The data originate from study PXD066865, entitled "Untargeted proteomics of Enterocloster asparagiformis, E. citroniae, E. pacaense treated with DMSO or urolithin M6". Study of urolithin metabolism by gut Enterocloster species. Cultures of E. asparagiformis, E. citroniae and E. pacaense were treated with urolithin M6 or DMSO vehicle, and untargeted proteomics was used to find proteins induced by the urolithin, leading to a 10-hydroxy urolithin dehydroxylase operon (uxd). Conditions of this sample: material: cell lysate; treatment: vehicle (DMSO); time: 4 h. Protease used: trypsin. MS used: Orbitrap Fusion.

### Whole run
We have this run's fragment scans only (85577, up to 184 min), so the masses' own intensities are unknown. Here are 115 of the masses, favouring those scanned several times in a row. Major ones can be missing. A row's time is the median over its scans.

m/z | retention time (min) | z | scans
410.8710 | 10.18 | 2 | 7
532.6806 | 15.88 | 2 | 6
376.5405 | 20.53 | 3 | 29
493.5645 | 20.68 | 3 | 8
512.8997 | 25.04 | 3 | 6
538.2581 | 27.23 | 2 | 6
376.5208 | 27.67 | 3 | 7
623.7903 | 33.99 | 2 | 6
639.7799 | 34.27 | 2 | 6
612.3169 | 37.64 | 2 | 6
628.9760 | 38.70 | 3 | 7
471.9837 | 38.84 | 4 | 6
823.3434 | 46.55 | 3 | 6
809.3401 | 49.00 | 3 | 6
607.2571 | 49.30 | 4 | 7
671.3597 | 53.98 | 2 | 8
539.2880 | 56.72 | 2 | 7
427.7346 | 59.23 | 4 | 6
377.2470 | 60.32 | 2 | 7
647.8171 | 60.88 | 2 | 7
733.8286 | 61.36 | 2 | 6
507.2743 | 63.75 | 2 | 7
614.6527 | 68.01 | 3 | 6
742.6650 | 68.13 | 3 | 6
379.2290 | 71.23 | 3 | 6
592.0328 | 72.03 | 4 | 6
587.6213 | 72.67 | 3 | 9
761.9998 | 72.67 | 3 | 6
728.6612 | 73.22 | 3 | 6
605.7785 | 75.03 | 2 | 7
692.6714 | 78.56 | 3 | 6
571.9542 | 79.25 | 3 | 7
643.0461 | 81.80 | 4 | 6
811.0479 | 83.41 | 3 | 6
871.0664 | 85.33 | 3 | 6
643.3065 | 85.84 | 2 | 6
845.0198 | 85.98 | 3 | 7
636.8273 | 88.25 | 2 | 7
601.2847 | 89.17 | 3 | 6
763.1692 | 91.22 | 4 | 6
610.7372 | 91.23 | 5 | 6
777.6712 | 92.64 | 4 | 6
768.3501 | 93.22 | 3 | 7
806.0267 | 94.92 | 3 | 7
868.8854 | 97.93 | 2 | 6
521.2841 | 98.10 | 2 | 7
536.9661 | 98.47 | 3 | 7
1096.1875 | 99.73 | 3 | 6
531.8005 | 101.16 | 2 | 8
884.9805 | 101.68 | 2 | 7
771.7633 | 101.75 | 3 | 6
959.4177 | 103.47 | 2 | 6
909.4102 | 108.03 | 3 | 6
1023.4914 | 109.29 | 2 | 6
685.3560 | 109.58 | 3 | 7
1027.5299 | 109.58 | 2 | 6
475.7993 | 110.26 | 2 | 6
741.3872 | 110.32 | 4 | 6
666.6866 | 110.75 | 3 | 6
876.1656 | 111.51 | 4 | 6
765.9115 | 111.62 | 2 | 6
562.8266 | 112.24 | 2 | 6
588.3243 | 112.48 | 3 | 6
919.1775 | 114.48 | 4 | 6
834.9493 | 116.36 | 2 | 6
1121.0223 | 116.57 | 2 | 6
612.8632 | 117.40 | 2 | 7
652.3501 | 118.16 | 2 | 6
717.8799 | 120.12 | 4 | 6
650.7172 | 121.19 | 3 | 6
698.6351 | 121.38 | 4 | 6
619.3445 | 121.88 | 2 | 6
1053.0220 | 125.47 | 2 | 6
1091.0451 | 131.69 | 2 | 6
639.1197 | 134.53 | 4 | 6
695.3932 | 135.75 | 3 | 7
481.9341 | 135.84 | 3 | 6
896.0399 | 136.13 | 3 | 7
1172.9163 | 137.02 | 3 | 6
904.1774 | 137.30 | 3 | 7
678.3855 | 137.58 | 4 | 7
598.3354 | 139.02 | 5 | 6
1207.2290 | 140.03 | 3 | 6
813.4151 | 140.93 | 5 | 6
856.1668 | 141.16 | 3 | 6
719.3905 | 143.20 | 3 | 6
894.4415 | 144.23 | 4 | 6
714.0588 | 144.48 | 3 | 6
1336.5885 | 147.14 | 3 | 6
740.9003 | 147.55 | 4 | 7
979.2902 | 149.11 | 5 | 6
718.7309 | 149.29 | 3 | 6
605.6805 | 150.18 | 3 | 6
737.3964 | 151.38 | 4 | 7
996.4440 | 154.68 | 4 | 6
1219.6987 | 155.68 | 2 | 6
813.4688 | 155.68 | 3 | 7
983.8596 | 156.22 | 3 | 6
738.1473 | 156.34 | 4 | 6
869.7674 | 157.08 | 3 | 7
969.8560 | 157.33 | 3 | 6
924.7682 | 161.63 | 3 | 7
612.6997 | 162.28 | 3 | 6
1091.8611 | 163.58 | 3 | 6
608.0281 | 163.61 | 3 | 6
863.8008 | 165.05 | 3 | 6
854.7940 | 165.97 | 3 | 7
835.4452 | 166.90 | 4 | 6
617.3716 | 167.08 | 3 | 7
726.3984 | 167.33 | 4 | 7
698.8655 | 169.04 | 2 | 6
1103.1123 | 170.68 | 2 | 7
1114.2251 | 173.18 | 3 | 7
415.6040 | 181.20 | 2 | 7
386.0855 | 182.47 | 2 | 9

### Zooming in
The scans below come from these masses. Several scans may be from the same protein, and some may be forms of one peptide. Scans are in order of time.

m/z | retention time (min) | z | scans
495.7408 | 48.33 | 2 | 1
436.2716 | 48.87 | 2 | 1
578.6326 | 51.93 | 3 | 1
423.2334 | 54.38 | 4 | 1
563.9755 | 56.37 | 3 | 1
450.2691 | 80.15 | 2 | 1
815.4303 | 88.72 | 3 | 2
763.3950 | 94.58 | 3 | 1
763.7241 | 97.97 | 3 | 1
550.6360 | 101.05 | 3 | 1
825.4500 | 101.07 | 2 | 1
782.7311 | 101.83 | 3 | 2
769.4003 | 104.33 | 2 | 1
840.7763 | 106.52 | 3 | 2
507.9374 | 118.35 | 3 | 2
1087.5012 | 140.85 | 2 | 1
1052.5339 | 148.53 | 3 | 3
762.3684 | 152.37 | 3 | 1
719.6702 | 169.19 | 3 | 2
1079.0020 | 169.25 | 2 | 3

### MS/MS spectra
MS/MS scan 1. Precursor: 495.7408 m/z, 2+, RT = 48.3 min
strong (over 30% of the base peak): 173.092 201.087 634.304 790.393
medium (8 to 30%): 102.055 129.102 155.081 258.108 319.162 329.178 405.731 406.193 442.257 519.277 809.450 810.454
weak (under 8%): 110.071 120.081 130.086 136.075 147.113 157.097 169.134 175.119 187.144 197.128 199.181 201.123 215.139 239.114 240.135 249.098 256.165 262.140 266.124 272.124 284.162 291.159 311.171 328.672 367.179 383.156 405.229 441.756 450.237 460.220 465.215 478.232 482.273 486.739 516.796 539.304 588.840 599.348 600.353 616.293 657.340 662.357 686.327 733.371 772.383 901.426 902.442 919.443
Peptide: AEGVDLSGDK
ID confidence: 0.99
Fragment matches: 147.113 = y1, 262.140 = y2, 319.162 = y3, 406.193 = y4, 519.277 = y5, 634.304 = y6, 733.371 = y7, 790.393 = y8, 919.443 = y9, 460.220 = y9++, 201.087 = b2, 258.108 = b3, 129.102 = y1-H2O, 130.086 = y1-NH3, 616.293 = y6-H2O, 772.383 = y8-H2O, 901.426 = y9-H2O, 173.092 = a2, 486.739 = precursor-H2O++, 157.097 = int(GV), 201.123 = int(LS), 272.124 = int(GVD), 102.055 = imm(E)

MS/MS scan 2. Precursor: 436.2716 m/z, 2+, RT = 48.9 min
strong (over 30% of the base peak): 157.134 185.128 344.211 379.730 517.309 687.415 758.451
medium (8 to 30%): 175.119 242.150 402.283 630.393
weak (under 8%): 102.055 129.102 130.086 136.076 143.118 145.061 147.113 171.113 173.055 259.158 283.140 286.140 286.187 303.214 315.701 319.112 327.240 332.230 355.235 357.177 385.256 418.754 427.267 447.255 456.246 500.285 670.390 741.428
Peptide: IAGLDVKR
ID confidence: 0.99
Fragment matches: 175.119 = y1, 303.214 = y2, 402.283 = y3, 517.309 = y4, 259.158 = y4++, 630.393 = y5, 315.701 = y5++, 687.415 = y6, 344.211 = y6++, 758.451 = y7, 379.730 = y7++, 185.128 = b2, 242.150 = b3, 355.235 = b4, 286.187 = y2-NH3, 385.256 = y3-NH3, 500.285 = y4-NH3, 670.390 = y6-NH3, 741.428 = y7-NH3, 157.134 = a2, 327.240 = a4, 427.267 = precursor-H2O++, 143.118 = int(GL-CO), 171.113 = int(GL), 286.140 = int(GLD), 357.177 = int(AGLD)

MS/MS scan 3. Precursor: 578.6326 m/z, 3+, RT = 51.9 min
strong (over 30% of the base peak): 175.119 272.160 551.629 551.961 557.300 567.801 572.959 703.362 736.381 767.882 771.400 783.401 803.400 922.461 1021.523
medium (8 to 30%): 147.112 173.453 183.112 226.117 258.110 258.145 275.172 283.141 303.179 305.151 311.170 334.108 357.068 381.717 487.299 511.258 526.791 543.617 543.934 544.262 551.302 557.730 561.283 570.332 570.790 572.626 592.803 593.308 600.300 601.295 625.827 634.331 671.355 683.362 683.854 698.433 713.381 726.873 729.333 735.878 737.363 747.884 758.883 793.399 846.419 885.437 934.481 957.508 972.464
Peptide: KAEGVDLSGDKM[+15.9949]ALQR
ID confidence: 0.99
Fragment matches: 175.119 = y1, 303.179 = y2, 487.299 = y4, 634.331 = y5, 381.717 = y6++, 934.481 = y8, 1021.523 = y9, 511.258 = y9++, 567.801 = y10++, 703.362 = y13++, 767.882 = y14++, 803.400 = y15++, 600.300 = b6, 713.381 = b7, 972.464 = b10, 698.433 = y6-CH4SO, 957.508 = y9-CH4SO, 735.878 = y14-CH4SO++, 758.883 = y14-H2O++, 771.400 = y15-CH4SO++, 183.112 = b2-NH3, 311.170 = b3-H2O, 783.401 = b8-NH3, 557.300 = precursor-CH4SO+++, 572.626 = precursor-H2O+++, 572.959 = precursor-NH3+++, 258.110 = int(AEG), 258.145 = int(LSG), 736.381 = y14-CH4SO++ 13C

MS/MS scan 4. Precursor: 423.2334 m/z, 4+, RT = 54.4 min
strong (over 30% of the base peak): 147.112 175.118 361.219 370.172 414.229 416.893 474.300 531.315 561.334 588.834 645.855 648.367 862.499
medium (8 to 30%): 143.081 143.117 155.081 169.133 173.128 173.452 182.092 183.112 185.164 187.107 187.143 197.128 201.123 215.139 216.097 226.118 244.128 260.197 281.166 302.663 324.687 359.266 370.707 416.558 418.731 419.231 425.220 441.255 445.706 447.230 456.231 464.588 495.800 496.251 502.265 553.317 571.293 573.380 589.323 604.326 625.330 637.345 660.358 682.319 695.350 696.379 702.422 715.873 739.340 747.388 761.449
Peptide: QAVTNADKTISSIK[+58.0055]R
ID confidence: 0.75
Fragment matches: 175.118 = y1, 361.219 = y2, 474.300 = y3, 561.334 = y4, 648.367 = y5, 324.687 = y5++, 761.449 = y6, 862.499 = y7, 495.800 = y8++, 553.317 = y9++, 588.834 = y10++, 645.855 = y11++, 696.379 = y12++, 464.588 = y12+++, 637.345 = y11-NH3++, 182.092 = b2-H2O, 496.251 = b5-H2O, 682.319 = b7-H2O, 456.231 = b9-H2O++, 418.731 = precursor-H2O++++, 173.128 = int(VT-CO), 183.112 = int(VT-H2O), 187.143 = int(TI-CO), 197.128 = int(TI-H2O), 201.123 = int(VT), 215.139 = int(TI), 216.097 = int(TN), 244.128 = int(DK)

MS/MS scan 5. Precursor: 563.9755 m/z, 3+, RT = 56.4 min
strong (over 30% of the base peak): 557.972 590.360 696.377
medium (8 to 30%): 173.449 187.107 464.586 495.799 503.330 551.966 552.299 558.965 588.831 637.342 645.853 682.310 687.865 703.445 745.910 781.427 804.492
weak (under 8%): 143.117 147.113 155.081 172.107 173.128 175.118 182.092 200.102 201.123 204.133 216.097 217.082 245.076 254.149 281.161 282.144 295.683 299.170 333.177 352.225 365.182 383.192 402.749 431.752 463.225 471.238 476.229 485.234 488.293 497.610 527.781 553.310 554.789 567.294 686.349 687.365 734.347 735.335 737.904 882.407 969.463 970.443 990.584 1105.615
Peptide: QAVTNADK[+58.0055]TISSIKR
ID confidence: 0.75
Fragment matches: 175.118 = y1, 503.330 = y4, 590.360 = y5, 295.683 = y5++, 703.445 = y6, 352.225 = y6++, 804.492 = y7, 402.749 = y7++, 990.584 = y8, 495.799 = y8++, 1105.615 = y9, 553.310 = y9++, 588.831 = y10++, 645.853 = y11++, 696.377 = y12++, 464.586 = y12+++, 745.910 = y13++, 497.610 = y13+++, 781.427 = y14++, 200.102 = b2, 299.170 = b3, 637.342 = y11-NH3++, 687.365 = y12-H2O++, 687.865 = y12-NH3++, 182.092 = b2-H2O, 281.161 = b3-H2O, 282.144 = b3-NH3, 383.192 = b4-NH3, 682.310 = b7-H2O, 969.463 = b9-H2O, 970.443 = b9-NH3, 485.234 = b9-H2O++, 172.107 = a2, 557.972 = precursor-H2O+++, 173.128 = int(VT-CO), 201.123 = int(VT), 216.097 = int(TN)

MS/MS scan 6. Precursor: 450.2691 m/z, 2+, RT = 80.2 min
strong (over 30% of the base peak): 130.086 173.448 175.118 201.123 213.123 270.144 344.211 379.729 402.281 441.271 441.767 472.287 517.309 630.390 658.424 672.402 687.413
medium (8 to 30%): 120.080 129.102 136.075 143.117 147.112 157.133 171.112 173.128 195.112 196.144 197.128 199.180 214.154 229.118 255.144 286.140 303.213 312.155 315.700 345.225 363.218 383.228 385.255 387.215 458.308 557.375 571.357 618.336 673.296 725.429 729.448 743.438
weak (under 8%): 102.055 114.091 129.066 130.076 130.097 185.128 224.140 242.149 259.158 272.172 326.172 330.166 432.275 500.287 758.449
Against scan 2, this peptide measures about 28.00 Da heavier. Recurring here: scan 2's y4, y4++, y5, y5++, y6, y6++, y7 and y7++. Moved by the same mass: that scan's b2 to 213.123, b3 to 270.144, b4 to 383.228.
Peptide: [+27.9949]-IAGLDVKR
ID confidence: 0.90
Fragment matches: 175.118 = y1, 303.213 = y2, 402.281 = y3, 517.309 = y4, 259.158 = y4++, 630.390 = y5, 315.700 = y5++, 687.413 = y6, 344.211 = y6++, 758.449 = y7, 379.729 = y7++, 213.123 = b2, 270.144 = b3, 383.228 = b4, 385.255 = y3-NH3, 500.287 = y4-NH3, 195.112 = b2-H2O, 114.091 = a1, 185.128 = a2, 242.149 = a3, 129.066 = int(AG), 143.117 = int(GL-CO), 171.112 = int(GL), 201.123 = int(LD-CO), 229.118 = int(LD), 286.140 = int(GLD)

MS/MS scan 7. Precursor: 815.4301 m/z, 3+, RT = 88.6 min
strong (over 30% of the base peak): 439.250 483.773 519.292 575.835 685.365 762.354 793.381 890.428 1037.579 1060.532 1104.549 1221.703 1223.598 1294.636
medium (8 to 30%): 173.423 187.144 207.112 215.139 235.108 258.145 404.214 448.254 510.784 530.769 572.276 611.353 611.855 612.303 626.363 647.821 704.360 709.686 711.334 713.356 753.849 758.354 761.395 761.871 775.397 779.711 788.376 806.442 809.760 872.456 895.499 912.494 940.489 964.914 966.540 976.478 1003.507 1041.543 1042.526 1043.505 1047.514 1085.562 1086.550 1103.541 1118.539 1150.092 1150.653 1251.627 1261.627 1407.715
Peptide: RIINEPTAAALAYGLDNEKEQK
ID confidence: 0.99
Fragment matches: 404.214 = y3, 775.397 = y6, 890.428 = y7, 1003.507 = y8, 1060.532 = y9, 530.769 = y9++, 1223.598 = y10, 612.303 = y10++, 1294.636 = y11, 647.821 = y11++, 1407.715 = y12, 704.360 = y12++, 626.363 = b5, 895.499 = b8, 448.254 = b8++, 966.540 = b9, 483.773 = b9++, 1037.579 = b10, 519.292 = b10++, 1150.653 = b11, 575.835 = b11++, 1221.703 = b12, 611.353 = b12++, 1085.562 = b20++, 258.145 = y2-NH3, 1042.526 = y9-H2O, 1043.505 = y9-NH3, 439.250 = b8-H2O++, 510.784 = b10-NH3++, 809.760 = precursor-NH3+++, 207.112 = int(AY-CO), 235.108 = int(AY), 611.855 = b12++ 13C

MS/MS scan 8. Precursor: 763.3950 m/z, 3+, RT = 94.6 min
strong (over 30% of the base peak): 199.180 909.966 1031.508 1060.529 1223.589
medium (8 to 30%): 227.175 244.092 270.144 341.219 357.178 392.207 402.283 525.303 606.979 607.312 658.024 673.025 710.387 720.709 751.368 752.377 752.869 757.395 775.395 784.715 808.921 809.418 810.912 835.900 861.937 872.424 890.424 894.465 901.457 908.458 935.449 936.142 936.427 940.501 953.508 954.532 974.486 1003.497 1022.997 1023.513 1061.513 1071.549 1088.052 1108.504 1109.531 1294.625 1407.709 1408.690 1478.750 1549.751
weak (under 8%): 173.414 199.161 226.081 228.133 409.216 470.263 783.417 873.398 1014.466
Compared with scan 7, this peptide measures about 156.11 Da lighter. Shared peaks include scan 7's y6, y7, y9, y10, y11 and y12. Shifted by that mass: scan 7's b5 to 470.263 (b4 here).
Peptide: IINEPTAAALAYGLDNEKEQK
ID confidence: 0.99
Fragment matches: 775.395 = y6, 890.424 = y7, 1060.529 = y9, 1223.589 = y10, 1294.625 = y11, 1407.709 = y12, 1478.750 = y13, 810.912 = y15++, 909.966 = y17++, 974.486 = y18++, 1031.508 = y19++, 1088.052 = y20++, 227.175 = b2, 341.219 = b3, 470.263 = b4, 1071.549 = b20++, 873.398 = y7-NH3, 901.457 = y17-NH3++, 1022.997 = y19-NH3++, 199.180 = a2, 757.395 = precursor-H2O+++, 226.081 = int(NE-H2O), 228.133 = int(IN), 244.092 = int(NE), 270.144 = int(PTA), 357.178 = int(INE), 525.303 = int(PTAAAL)

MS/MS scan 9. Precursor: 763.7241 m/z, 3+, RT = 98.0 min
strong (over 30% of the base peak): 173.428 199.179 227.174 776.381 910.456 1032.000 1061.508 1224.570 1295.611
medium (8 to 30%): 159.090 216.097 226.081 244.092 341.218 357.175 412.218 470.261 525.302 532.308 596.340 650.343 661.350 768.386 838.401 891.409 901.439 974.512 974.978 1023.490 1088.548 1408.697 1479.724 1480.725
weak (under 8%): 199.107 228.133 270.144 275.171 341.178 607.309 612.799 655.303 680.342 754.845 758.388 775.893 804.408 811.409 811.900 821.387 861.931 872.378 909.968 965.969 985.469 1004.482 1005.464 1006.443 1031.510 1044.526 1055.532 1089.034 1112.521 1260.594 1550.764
Compared with scan 8, this peptide measures about 0.99 Da heavier. Recurring here: that scan's b2, b3 and b4. Shifted by that mass: scan 8's y6 to 776.381, y7 to 891.409, y9 to 1061.508, y10 to 1224.570, y11 to 1295.611.
Peptide: IINEPTAAALAYGLDN[+0.9840]EKEQK
ID confidence: 0.99
Fragment matches: 275.171 = y2, 532.308 = y4, 661.350 = y5, 776.381 = y6, 891.409 = y7, 1004.482 = y8, 1061.508 = y9, 1224.570 = y10, 612.799 = y10++, 1295.611 = y11, 1408.697 = y12, 1479.724 = y13, 1550.764 = y14, 775.893 = y14++, 811.409 = y15++, 861.931 = y16++, 910.456 = y17++, 974.978 = y18++, 1032.000 = y19++, 1088.548 = y20++, 227.174 = b2, 341.218 = b3, 470.261 = b4, 901.439 = y17-H2O++, 965.969 = y18-H2O++, 1023.490 = y19-NH3++, 650.343 = b6-H2O, 199.179 = a2, 199.107 = int(PT), 216.097 = int(NE-CO), 226.081 = int(NE-H2O), 228.133 = int(IN), 244.092 = int(NE), 270.144 = int(PTA), 357.175 = int(INE), 412.218 = int(PTAAA), 525.302 = int(PTAAAL), 1480.725 = y13 13C

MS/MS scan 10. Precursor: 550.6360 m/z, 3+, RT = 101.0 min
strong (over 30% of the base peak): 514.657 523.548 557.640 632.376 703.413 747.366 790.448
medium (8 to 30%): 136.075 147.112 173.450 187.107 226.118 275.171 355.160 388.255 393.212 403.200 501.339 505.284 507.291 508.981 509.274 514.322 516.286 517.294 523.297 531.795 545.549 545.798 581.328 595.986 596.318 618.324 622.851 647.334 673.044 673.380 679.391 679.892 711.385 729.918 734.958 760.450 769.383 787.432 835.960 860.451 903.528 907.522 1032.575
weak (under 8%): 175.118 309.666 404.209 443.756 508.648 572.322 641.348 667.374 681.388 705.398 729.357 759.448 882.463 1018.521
Peptide: KYTPQEISAMILQK
ID confidence: 0.99
Fragment matches: 147.112 = y1, 275.171 = y2, 388.255 = y3, 501.339 = y4, 632.376 = y5, 703.413 = y6, 790.448 = y7, 903.528 = y8, 1032.575 = y9, 393.212 = b3, 618.324 = b5, 309.666 = b5++, 747.366 = b6, 860.451 = b7, 1018.521 = b9, 443.756 = y8-NH3++, 729.357 = b6-H2O, 226.118 = int(PQ), 355.160 = int(PQE), 403.200 = int(ISAM), 136.075 = imm(Y)

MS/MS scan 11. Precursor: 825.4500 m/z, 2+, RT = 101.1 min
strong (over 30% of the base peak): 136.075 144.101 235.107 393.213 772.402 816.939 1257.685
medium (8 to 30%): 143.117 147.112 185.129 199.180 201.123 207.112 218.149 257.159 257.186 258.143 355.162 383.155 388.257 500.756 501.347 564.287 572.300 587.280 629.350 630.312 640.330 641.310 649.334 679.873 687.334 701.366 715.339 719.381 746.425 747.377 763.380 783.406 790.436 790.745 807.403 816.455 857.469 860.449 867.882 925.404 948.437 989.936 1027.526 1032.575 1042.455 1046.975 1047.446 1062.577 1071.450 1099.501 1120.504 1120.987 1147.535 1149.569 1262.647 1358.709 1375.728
The same neutral mass as scan 10, at another charge and at about the same time. Shared peaks include that scan's b3, b6, b7, y1, y3, y4, y7 and y9.
Peptide: KYTPQEISAMILQK
ID confidence: 0.99
Fragment matches: 147.112 = y1, 388.257 = y3, 501.347 = y4, 790.436 = y7, 1032.575 = y9, 1257.685 = y11, 629.350 = y11++, 1358.709 = y12, 679.873 = y12++, 393.213 = b3, 747.377 = b6, 860.449 = b7, 1149.569 = b10, 1262.647 = b11, 1375.728 = b12, 257.159 = y2-H2O, 258.143 = y2-NH3, 572.300 = y10-NH3++, 500.756 = b9-H2O++, 816.455 = precursor-H2O++, 816.939 = precursor-NH3++, 355.162 = int(PQE), 136.075 = imm(Y)

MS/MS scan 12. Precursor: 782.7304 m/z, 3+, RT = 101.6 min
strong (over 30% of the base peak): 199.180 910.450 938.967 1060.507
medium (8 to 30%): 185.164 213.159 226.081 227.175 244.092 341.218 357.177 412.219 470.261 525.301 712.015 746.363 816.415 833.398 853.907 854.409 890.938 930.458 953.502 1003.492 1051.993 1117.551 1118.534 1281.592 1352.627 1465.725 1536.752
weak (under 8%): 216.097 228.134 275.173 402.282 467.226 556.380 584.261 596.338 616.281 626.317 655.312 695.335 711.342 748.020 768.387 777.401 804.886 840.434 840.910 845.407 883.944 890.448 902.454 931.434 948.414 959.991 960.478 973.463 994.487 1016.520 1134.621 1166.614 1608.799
Compared with scan 8, the neutral mass is about 58.01 Da heavier. Recurring here: that scan's b2, b3 and b4. Shifted by that mass: scan 8's y6 to 833.398, y7 to 948.414, y9 to 1118.534, y10 to 1281.592, y11 to 1352.627.
Peptide: IINEPTAAALAYGLDNEK[+58.0055]EQK
ID confidence: 0.70
Fragment matches: 275.173 = y2, 833.398 = y6, 948.414 = y7, 1118.534 = y9, 1281.592 = y10, 1352.627 = y11, 1465.725 = y12, 1536.752 = y13, 890.448 = y16++, 938.967 = y17++, 1003.492 = y18++, 1060.507 = y19++, 227.175 = b2, 341.218 = b3, 470.261 = b4, 930.458 = y17-NH3++, 994.487 = y18-H2O++, 1051.993 = y19-NH3++, 199.180 = a2, 216.097 = int(NE-CO), 226.081 = int(NE-H2O), 228.134 = int(IN), 244.092 = int(NE), 357.177 = int(INE), 412.219 = int(PTAAA), 525.301 = int(PTAAAL)

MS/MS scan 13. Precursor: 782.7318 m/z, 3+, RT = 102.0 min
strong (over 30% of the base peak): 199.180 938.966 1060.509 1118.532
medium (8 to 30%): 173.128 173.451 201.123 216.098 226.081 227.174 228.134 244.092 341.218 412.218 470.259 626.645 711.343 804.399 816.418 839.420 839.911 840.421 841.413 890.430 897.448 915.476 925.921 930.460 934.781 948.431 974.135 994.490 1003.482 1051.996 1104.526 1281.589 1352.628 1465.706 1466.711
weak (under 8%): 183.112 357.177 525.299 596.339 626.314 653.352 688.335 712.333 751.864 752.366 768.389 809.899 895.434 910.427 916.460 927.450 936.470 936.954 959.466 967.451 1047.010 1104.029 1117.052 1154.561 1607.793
Relative to scan 8, this peptide measures about 58.01 Da heavier. Recurring here: that scan's b2, b3 and b4. Shifted by that mass: scan 8's y7 to 948.431, y9 to 1118.532, y10 to 1281.589, y11 to 1352.628, y12 to 1465.706.
Peptide: IINEPTAAALAYGLDNEK[+58.0055]EQK
ID confidence: 0.65
Fragment matches: 948.431 = y7, 1118.532 = y9, 1281.589 = y10, 1352.628 = y11, 1465.706 = y12, 1607.793 = y14, 804.399 = y14++, 839.911 = y15++, 890.430 = y16++, 938.966 = y17++, 1003.482 = y18++, 1060.509 = y19++, 1117.052 = y20++, 227.174 = b2, 341.218 = b3, 470.259 = b4, 930.460 = y17-NH3++, 994.490 = y18-H2O++, 1051.996 = y19-NH3++, 199.180 = a2, 216.098 = int(NE-CO), 226.081 = int(NE-H2O), 228.134 = int(IN), 244.092 = int(NE), 357.177 = int(INE), 412.218 = int(PTAAA), 525.299 = int(PTAAAL), 1466.711 = y12 13C

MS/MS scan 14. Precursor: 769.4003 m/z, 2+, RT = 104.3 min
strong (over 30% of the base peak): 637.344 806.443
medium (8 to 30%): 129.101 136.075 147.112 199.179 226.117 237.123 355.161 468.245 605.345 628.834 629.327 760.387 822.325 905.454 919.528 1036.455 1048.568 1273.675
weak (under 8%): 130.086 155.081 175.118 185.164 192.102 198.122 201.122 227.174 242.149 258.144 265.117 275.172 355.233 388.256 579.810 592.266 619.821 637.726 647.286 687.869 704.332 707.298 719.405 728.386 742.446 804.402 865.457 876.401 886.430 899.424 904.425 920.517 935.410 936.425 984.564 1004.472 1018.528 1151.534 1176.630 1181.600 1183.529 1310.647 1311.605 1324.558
Relative to scan 10, this peptide measures about 112.10 Da lighter. Recurring here: scan 10's y1, y2 and y3.
Peptide: YTPQEISAM[+15.9949]ILQK
ID confidence: 0.99
Fragment matches: 147.112 = y1, 275.172 = y2, 388.256 = y3, 719.405 = y6, 806.443 = y7, 919.528 = y8, 1048.568 = y9, 1176.630 = y10, 1273.675 = y11, 637.344 = y11++, 687.869 = y12++, 265.117 = b2, 129.101 = y1-H2O, 130.086 = y1-NH3, 258.144 = y2-NH3, 742.446 = y7-CH4SO, 579.810 = y10-H2O++, 605.345 = y11-CH4SO++, 628.834 = y11-NH3++, 237.123 = a2, 760.387 = precursor-H2O++, 198.122 = int(PQ-CO), 201.122 = int(IS), 226.117 = int(PQ), 242.149 = int(LQ), 355.161 = int(PQE), 468.245 = int(PQEI), 136.075 = imm(Y)
Another precursor seems to contribute: LLQFTLDDGSGTDR (2+), giving 175.118 = y1, 227.174 = b2, 355.233 = b3, 592.266 = y6, 707.298 = y7, 822.325 = y8, 935.410 = y9, 1036.455 = y10, 1183.529 = y11

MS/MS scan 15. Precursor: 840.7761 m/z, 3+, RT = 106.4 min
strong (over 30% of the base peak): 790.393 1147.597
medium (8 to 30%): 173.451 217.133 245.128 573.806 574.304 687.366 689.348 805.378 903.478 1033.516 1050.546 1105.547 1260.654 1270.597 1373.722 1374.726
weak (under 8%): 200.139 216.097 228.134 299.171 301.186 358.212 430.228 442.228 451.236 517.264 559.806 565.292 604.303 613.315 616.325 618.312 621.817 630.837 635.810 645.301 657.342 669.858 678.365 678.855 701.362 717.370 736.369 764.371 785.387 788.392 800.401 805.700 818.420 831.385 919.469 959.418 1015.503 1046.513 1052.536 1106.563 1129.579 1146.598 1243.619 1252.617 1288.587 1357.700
Peptide: KEVSTATTTNINLPFITATSEGPK
ID confidence: 0.99
Fragment matches: 301.186 = y3, 430.228 = y4, 517.264 = y5, 618.312 = y6, 689.348 = y7, 790.393 = y8, 903.478 = y9, 1050.546 = y10, 1147.597 = y11, 574.304 = y11++, 1374.726 = y13, 616.325 = b6, 717.370 = b7, 818.420 = b8, 919.469 = b9, 1033.516 = b10, 1146.598 = b11, 573.806 = b11++, 1260.654 = b12, 1373.722 = b13, 687.366 = b13++, 1357.700 = y13-NH3, 800.401 = b8-H2O, 451.236 = b9-H2O++, 1015.503 = b10-H2O, 1129.579 = b11-NH3, 565.292 = b11-NH3++, 1243.619 = b12-NH3, 621.817 = b12-H2O++, 678.365 = b13-H2O++, 678.855 = b13-NH3++, 200.139 = int(NI-CO), 216.097 = int(TN), 217.133 = int(PF-CO), 228.134 = int(NI), 245.128 = int(PF), 358.212 = int(LPF)

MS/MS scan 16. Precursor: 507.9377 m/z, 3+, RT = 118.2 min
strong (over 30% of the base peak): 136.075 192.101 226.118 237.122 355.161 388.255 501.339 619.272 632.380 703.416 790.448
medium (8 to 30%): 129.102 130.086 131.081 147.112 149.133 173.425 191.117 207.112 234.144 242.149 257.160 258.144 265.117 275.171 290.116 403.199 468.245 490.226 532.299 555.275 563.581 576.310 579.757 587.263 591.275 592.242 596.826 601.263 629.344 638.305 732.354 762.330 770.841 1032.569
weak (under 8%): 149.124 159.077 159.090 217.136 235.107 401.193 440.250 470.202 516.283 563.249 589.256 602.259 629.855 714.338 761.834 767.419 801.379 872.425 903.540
Compared with scan 14, this peptide measures about 15.99 Da lighter. The peaks in common include that scan's b2, y1, y2 and y3. Shifted by that mass, divided by the ion's charge: that scan's y6 to 703.416, y7 to 790.448, y8 to 903.540, y9 to 1032.569, y11++ to 629.344.
Peptide: YTPQEISAMILQK
ID confidence: 0.99
Fragment matches: 147.112 = y1, 275.171 = y2, 388.255 = y3, 501.339 = y4, 632.380 = y5, 703.416 = y6, 790.448 = y7, 903.540 = y8, 1032.569 = y9, 629.344 = y11++, 265.117 = b2, 490.226 = b4, 619.272 = b5, 732.354 = b6, 129.102 = y1-H2O, 130.086 = y1-NH3, 257.160 = y2-H2O, 258.144 = y2-NH3, 601.263 = b5-H2O, 714.338 = b6-H2O, 801.379 = b7-H2O, 237.122 = a2, 591.275 = a5, 131.081 = int(SA-CO), 159.077 = int(SA), 226.118 = int(PQ), 242.149 = int(LQ), 290.116 = int(SAM), 355.161 = int(PQE), 403.199 = int(ISAM), 468.245 = int(PQEI), 555.275 = int(PQEIS), 136.075 = imm(Y)

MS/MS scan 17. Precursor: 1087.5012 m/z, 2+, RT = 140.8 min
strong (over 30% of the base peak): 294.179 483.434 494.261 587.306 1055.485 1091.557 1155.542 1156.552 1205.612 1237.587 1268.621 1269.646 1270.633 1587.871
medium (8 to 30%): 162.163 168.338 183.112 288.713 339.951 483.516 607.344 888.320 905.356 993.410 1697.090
Peptide: LGGDDFDNAITNWM[+15.9949]IAEFK with an M+1 precursor
ID confidence: 0.90
Fragment matches: 294.179 = y2, 494.261 = y4, 607.344 = y5, 1155.542 = y9, 1268.621 = y10, 905.356 = b9, 888.320 = b9-NH3, 1156.552 = y9 13C

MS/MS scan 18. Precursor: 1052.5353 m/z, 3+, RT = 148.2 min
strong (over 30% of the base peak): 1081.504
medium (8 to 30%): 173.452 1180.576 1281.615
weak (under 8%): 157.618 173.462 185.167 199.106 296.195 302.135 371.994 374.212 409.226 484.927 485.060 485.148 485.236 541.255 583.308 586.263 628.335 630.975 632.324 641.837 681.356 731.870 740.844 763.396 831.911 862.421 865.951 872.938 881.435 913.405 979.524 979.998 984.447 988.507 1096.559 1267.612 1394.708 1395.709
Peptide: LKADAEAYLGETVTEAVITVPAYFNDAQR
ID confidence: 0.90
Fragment matches: 374.212 = y3, 913.405 = y7, 984.447 = y8, 1081.504 = y9, 541.255 = y9++, 1180.576 = y10, 1281.615 = y11, 1394.708 = y12, 628.335 = b6, 862.421 = b8, 681.356 = b13++, 731.870 = b14++, 831.911 = b16++, 881.435 = b17++, 988.507 = b19++, 586.263 = y5-NH3, 296.195 = b3-NH3, 872.938 = b17-NH3++, 979.524 = b19-H2O++, 979.998 = b19-NH3++, 302.135 = int(TEA), 1395.709 = y12 13C

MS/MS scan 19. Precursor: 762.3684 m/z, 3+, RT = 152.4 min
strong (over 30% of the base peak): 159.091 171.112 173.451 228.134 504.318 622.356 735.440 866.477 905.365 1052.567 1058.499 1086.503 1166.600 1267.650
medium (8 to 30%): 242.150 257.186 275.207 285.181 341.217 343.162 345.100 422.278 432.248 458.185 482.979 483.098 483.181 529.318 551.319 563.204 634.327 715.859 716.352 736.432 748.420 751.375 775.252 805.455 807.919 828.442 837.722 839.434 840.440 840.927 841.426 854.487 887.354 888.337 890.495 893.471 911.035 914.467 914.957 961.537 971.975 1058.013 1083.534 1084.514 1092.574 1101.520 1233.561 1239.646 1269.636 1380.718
Peptide: LGGDDFDNAITNWMIAEFKK
ID confidence: 0.99
Fragment matches: 275.207 = y2, 422.278 = y3, 551.319 = y4, 622.356 = y5, 735.440 = y6, 866.477 = y7, 1052.567 = y8, 1166.600 = y9, 1267.650 = y10, 634.327 = y10++, 1380.718 = y11, 840.927 = y14++, 914.467 = y15++, 971.975 = y16++, 1058.013 = y18++, 1086.503 = y19++, 171.112 = b2, 228.134 = b3, 343.162 = b4, 458.185 = b5, 905.365 = b9, 1233.561 = b12, 887.354 = b9-H2O, 888.337 = b9-NH3, 159.091 = imm(W), 841.426 = y14++ 13C

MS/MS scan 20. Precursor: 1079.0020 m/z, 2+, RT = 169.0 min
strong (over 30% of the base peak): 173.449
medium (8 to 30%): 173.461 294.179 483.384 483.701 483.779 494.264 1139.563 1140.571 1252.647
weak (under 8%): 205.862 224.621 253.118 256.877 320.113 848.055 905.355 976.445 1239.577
Compared with scan 19, this peptide measures about 128.09 Da lighter. Moved by the same mass: that scan's y5 to 494.264 (y4 here), y10 to 1139.563 (y9 here), y11 to 1252.647 (y10 here).
Peptide: LGGDDFDNAITNWMIAEFK
ID confidence: 0.60
Fragment matches: 494.264 = y4, 1139.563 = y9, 1252.647 = y10, 1140.571 = y9 13C

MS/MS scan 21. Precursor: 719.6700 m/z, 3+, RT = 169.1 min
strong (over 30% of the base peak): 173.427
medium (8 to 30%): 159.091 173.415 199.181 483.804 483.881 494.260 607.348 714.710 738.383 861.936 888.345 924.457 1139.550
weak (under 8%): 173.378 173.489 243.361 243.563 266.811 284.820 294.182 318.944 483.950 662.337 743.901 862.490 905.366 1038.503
Against scan 19, this peptide measures about 128.10 Da lighter. Shared peaks include that scan's b9. Moved by the same mass: that scan's y3 to 294.182 (y2 here), y5 to 494.260 (y4 here), y6 to 607.348 (y5 here), y7 to 738.383 (y6 here), y8 to 924.457 (y7 here).
Peptide: LGGDDFDNAITNWMIAEFK
ID confidence: 0.99
Fragment matches: 294.182 = y2, 494.260 = y4, 607.348 = y5, 738.383 = y6, 924.457 = y7, 1038.503 = y8, 1139.550 = y9, 662.337 = y11++, 905.366 = b9, 888.345 = b9-NH3, 159.091 = imm(W)

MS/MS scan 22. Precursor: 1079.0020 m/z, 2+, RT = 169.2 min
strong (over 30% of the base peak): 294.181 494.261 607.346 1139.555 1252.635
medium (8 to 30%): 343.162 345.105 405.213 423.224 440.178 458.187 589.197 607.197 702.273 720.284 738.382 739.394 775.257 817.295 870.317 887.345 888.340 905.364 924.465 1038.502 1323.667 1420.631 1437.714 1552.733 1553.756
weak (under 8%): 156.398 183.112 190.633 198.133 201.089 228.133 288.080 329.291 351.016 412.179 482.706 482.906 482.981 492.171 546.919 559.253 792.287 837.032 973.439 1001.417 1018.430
Same neutral mass as scan 21, at another charge and at about the same time. Shared peaks include scan 21's b9, y2, y4, y5, y6, y7, y8 and y9.
Peptide: LGGDDFDNAITNWMIAEFK
ID confidence: 0.99
Fragment matches: 294.181 = y2, 423.224 = y3, 494.261 = y4, 607.346 = y5, 738.382 = y6, 924.465 = y7, 1038.502 = y8, 1139.555 = y9, 1252.635 = y10, 1323.667 = y11, 1437.714 = y12, 1552.733 = y13, 228.133 = b3, 343.162 = b4, 458.187 = b5, 720.284 = b7, 905.364 = b9, 1018.430 = b10, 405.213 = y3-H2O, 440.178 = b5-H2O, 702.273 = b7-H2O, 817.295 = b8-NH3, 887.345 = b9-H2O, 888.340 = b9-NH3, 1001.417 = b10-NH3, 288.080 = int(GDD), 345.105 = int(GGDD), 492.171 = int(DFDN)

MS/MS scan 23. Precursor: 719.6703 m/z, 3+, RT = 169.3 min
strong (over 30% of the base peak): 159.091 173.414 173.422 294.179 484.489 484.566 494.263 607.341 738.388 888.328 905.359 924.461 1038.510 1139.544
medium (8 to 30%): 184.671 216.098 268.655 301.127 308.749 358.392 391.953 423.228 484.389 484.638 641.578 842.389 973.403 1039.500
Same neutral mass as scan 22, at another charge and at about the same time. The peaks in common include that scan's y2, y3, y4, y5, y6, y7, y8 and y9.
Peptide: LGGDDFDNAITNWMIAEFK
ID confidence: 0.99
Fragment matches: 294.179 = y2, 423.228 = y3, 494.263 = y4, 607.341 = y5, 738.388 = y6, 924.461 = y7, 1038.510 = y8, 1139.544 = y9, 905.359 = b9, 888.328 = b9-NH3, 216.098 = int(TN), 301.127 = int(NW), 159.091 = imm(W)

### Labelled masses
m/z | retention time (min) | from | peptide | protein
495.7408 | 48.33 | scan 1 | AEGVDLSGDK | dnaK
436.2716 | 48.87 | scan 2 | IAGLDVKR | dnaK
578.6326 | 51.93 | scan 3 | KAEGVDLSGDKM[+15.9949]ALQR | dnaK
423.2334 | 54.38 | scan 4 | QAVTNADKTISSIK[+58.0055]R (uncertain) | dnaK, if the peptide is right
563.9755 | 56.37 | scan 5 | QAVTNADK[+58.0055]TISSIKR (uncertain) | dnaK, if the peptide is right
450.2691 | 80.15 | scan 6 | [+27.9949]-IAGLDVKR | dnaK
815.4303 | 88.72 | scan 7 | RIINEPTAAALAYGLDNEKEQK | dnaK
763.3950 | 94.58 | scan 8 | IINEPTAAALAYGLDNEKEQK | dnaK
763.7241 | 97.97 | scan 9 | IINEPTAAALAYGLDN[+0.9840]EKEQK | dnaK
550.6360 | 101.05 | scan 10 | KYTPQEISAMILQK | dnaK
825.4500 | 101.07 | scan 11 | KYTPQEISAMILQK | dnaK
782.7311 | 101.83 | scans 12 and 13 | IINEPTAAALAYGLDNEK[+58.0055]EQK (uncertain) | dnaK, if the peptide is right
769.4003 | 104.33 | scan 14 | YTPQEISAM[+15.9949]ILQK | dnaK
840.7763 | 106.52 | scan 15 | KEVSTATTTNINLPFITATSEGPK | dnaK
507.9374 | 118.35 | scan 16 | YTPQEISAMILQK | dnaK
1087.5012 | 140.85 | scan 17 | LGGDDFDNAITNWM[+15.9949]IAEFK with an M+1 precursor | dnaK
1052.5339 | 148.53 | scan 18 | LKADAEAYLGETVTEAVITVPAYFNDAQR | dnaK
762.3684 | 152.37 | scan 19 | LGGDDFDNAITNWMIAEFKK | dnaK
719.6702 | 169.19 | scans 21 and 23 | LGGDDFDNAITNWMIAEFK | dnaK
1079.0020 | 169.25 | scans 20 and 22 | LGGDDFDNAITNWMIAEFK | dnaK

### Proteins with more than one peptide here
- Scans 1, 2, 3, 6, 7, 8, 9, 10, 11, 14, 15, 16, 17, 18, 19, 21, 22 and 23: 11 peptides of Chaperone protein DnaK (dnaK, A0A3E2VLI7, Enterocloster citroniae). These scans cover residues 85-127, 136-164, 198-232 and 242-265 of its 620 residues. Scans 4, 5, 12, 13 and 20 may belong here too.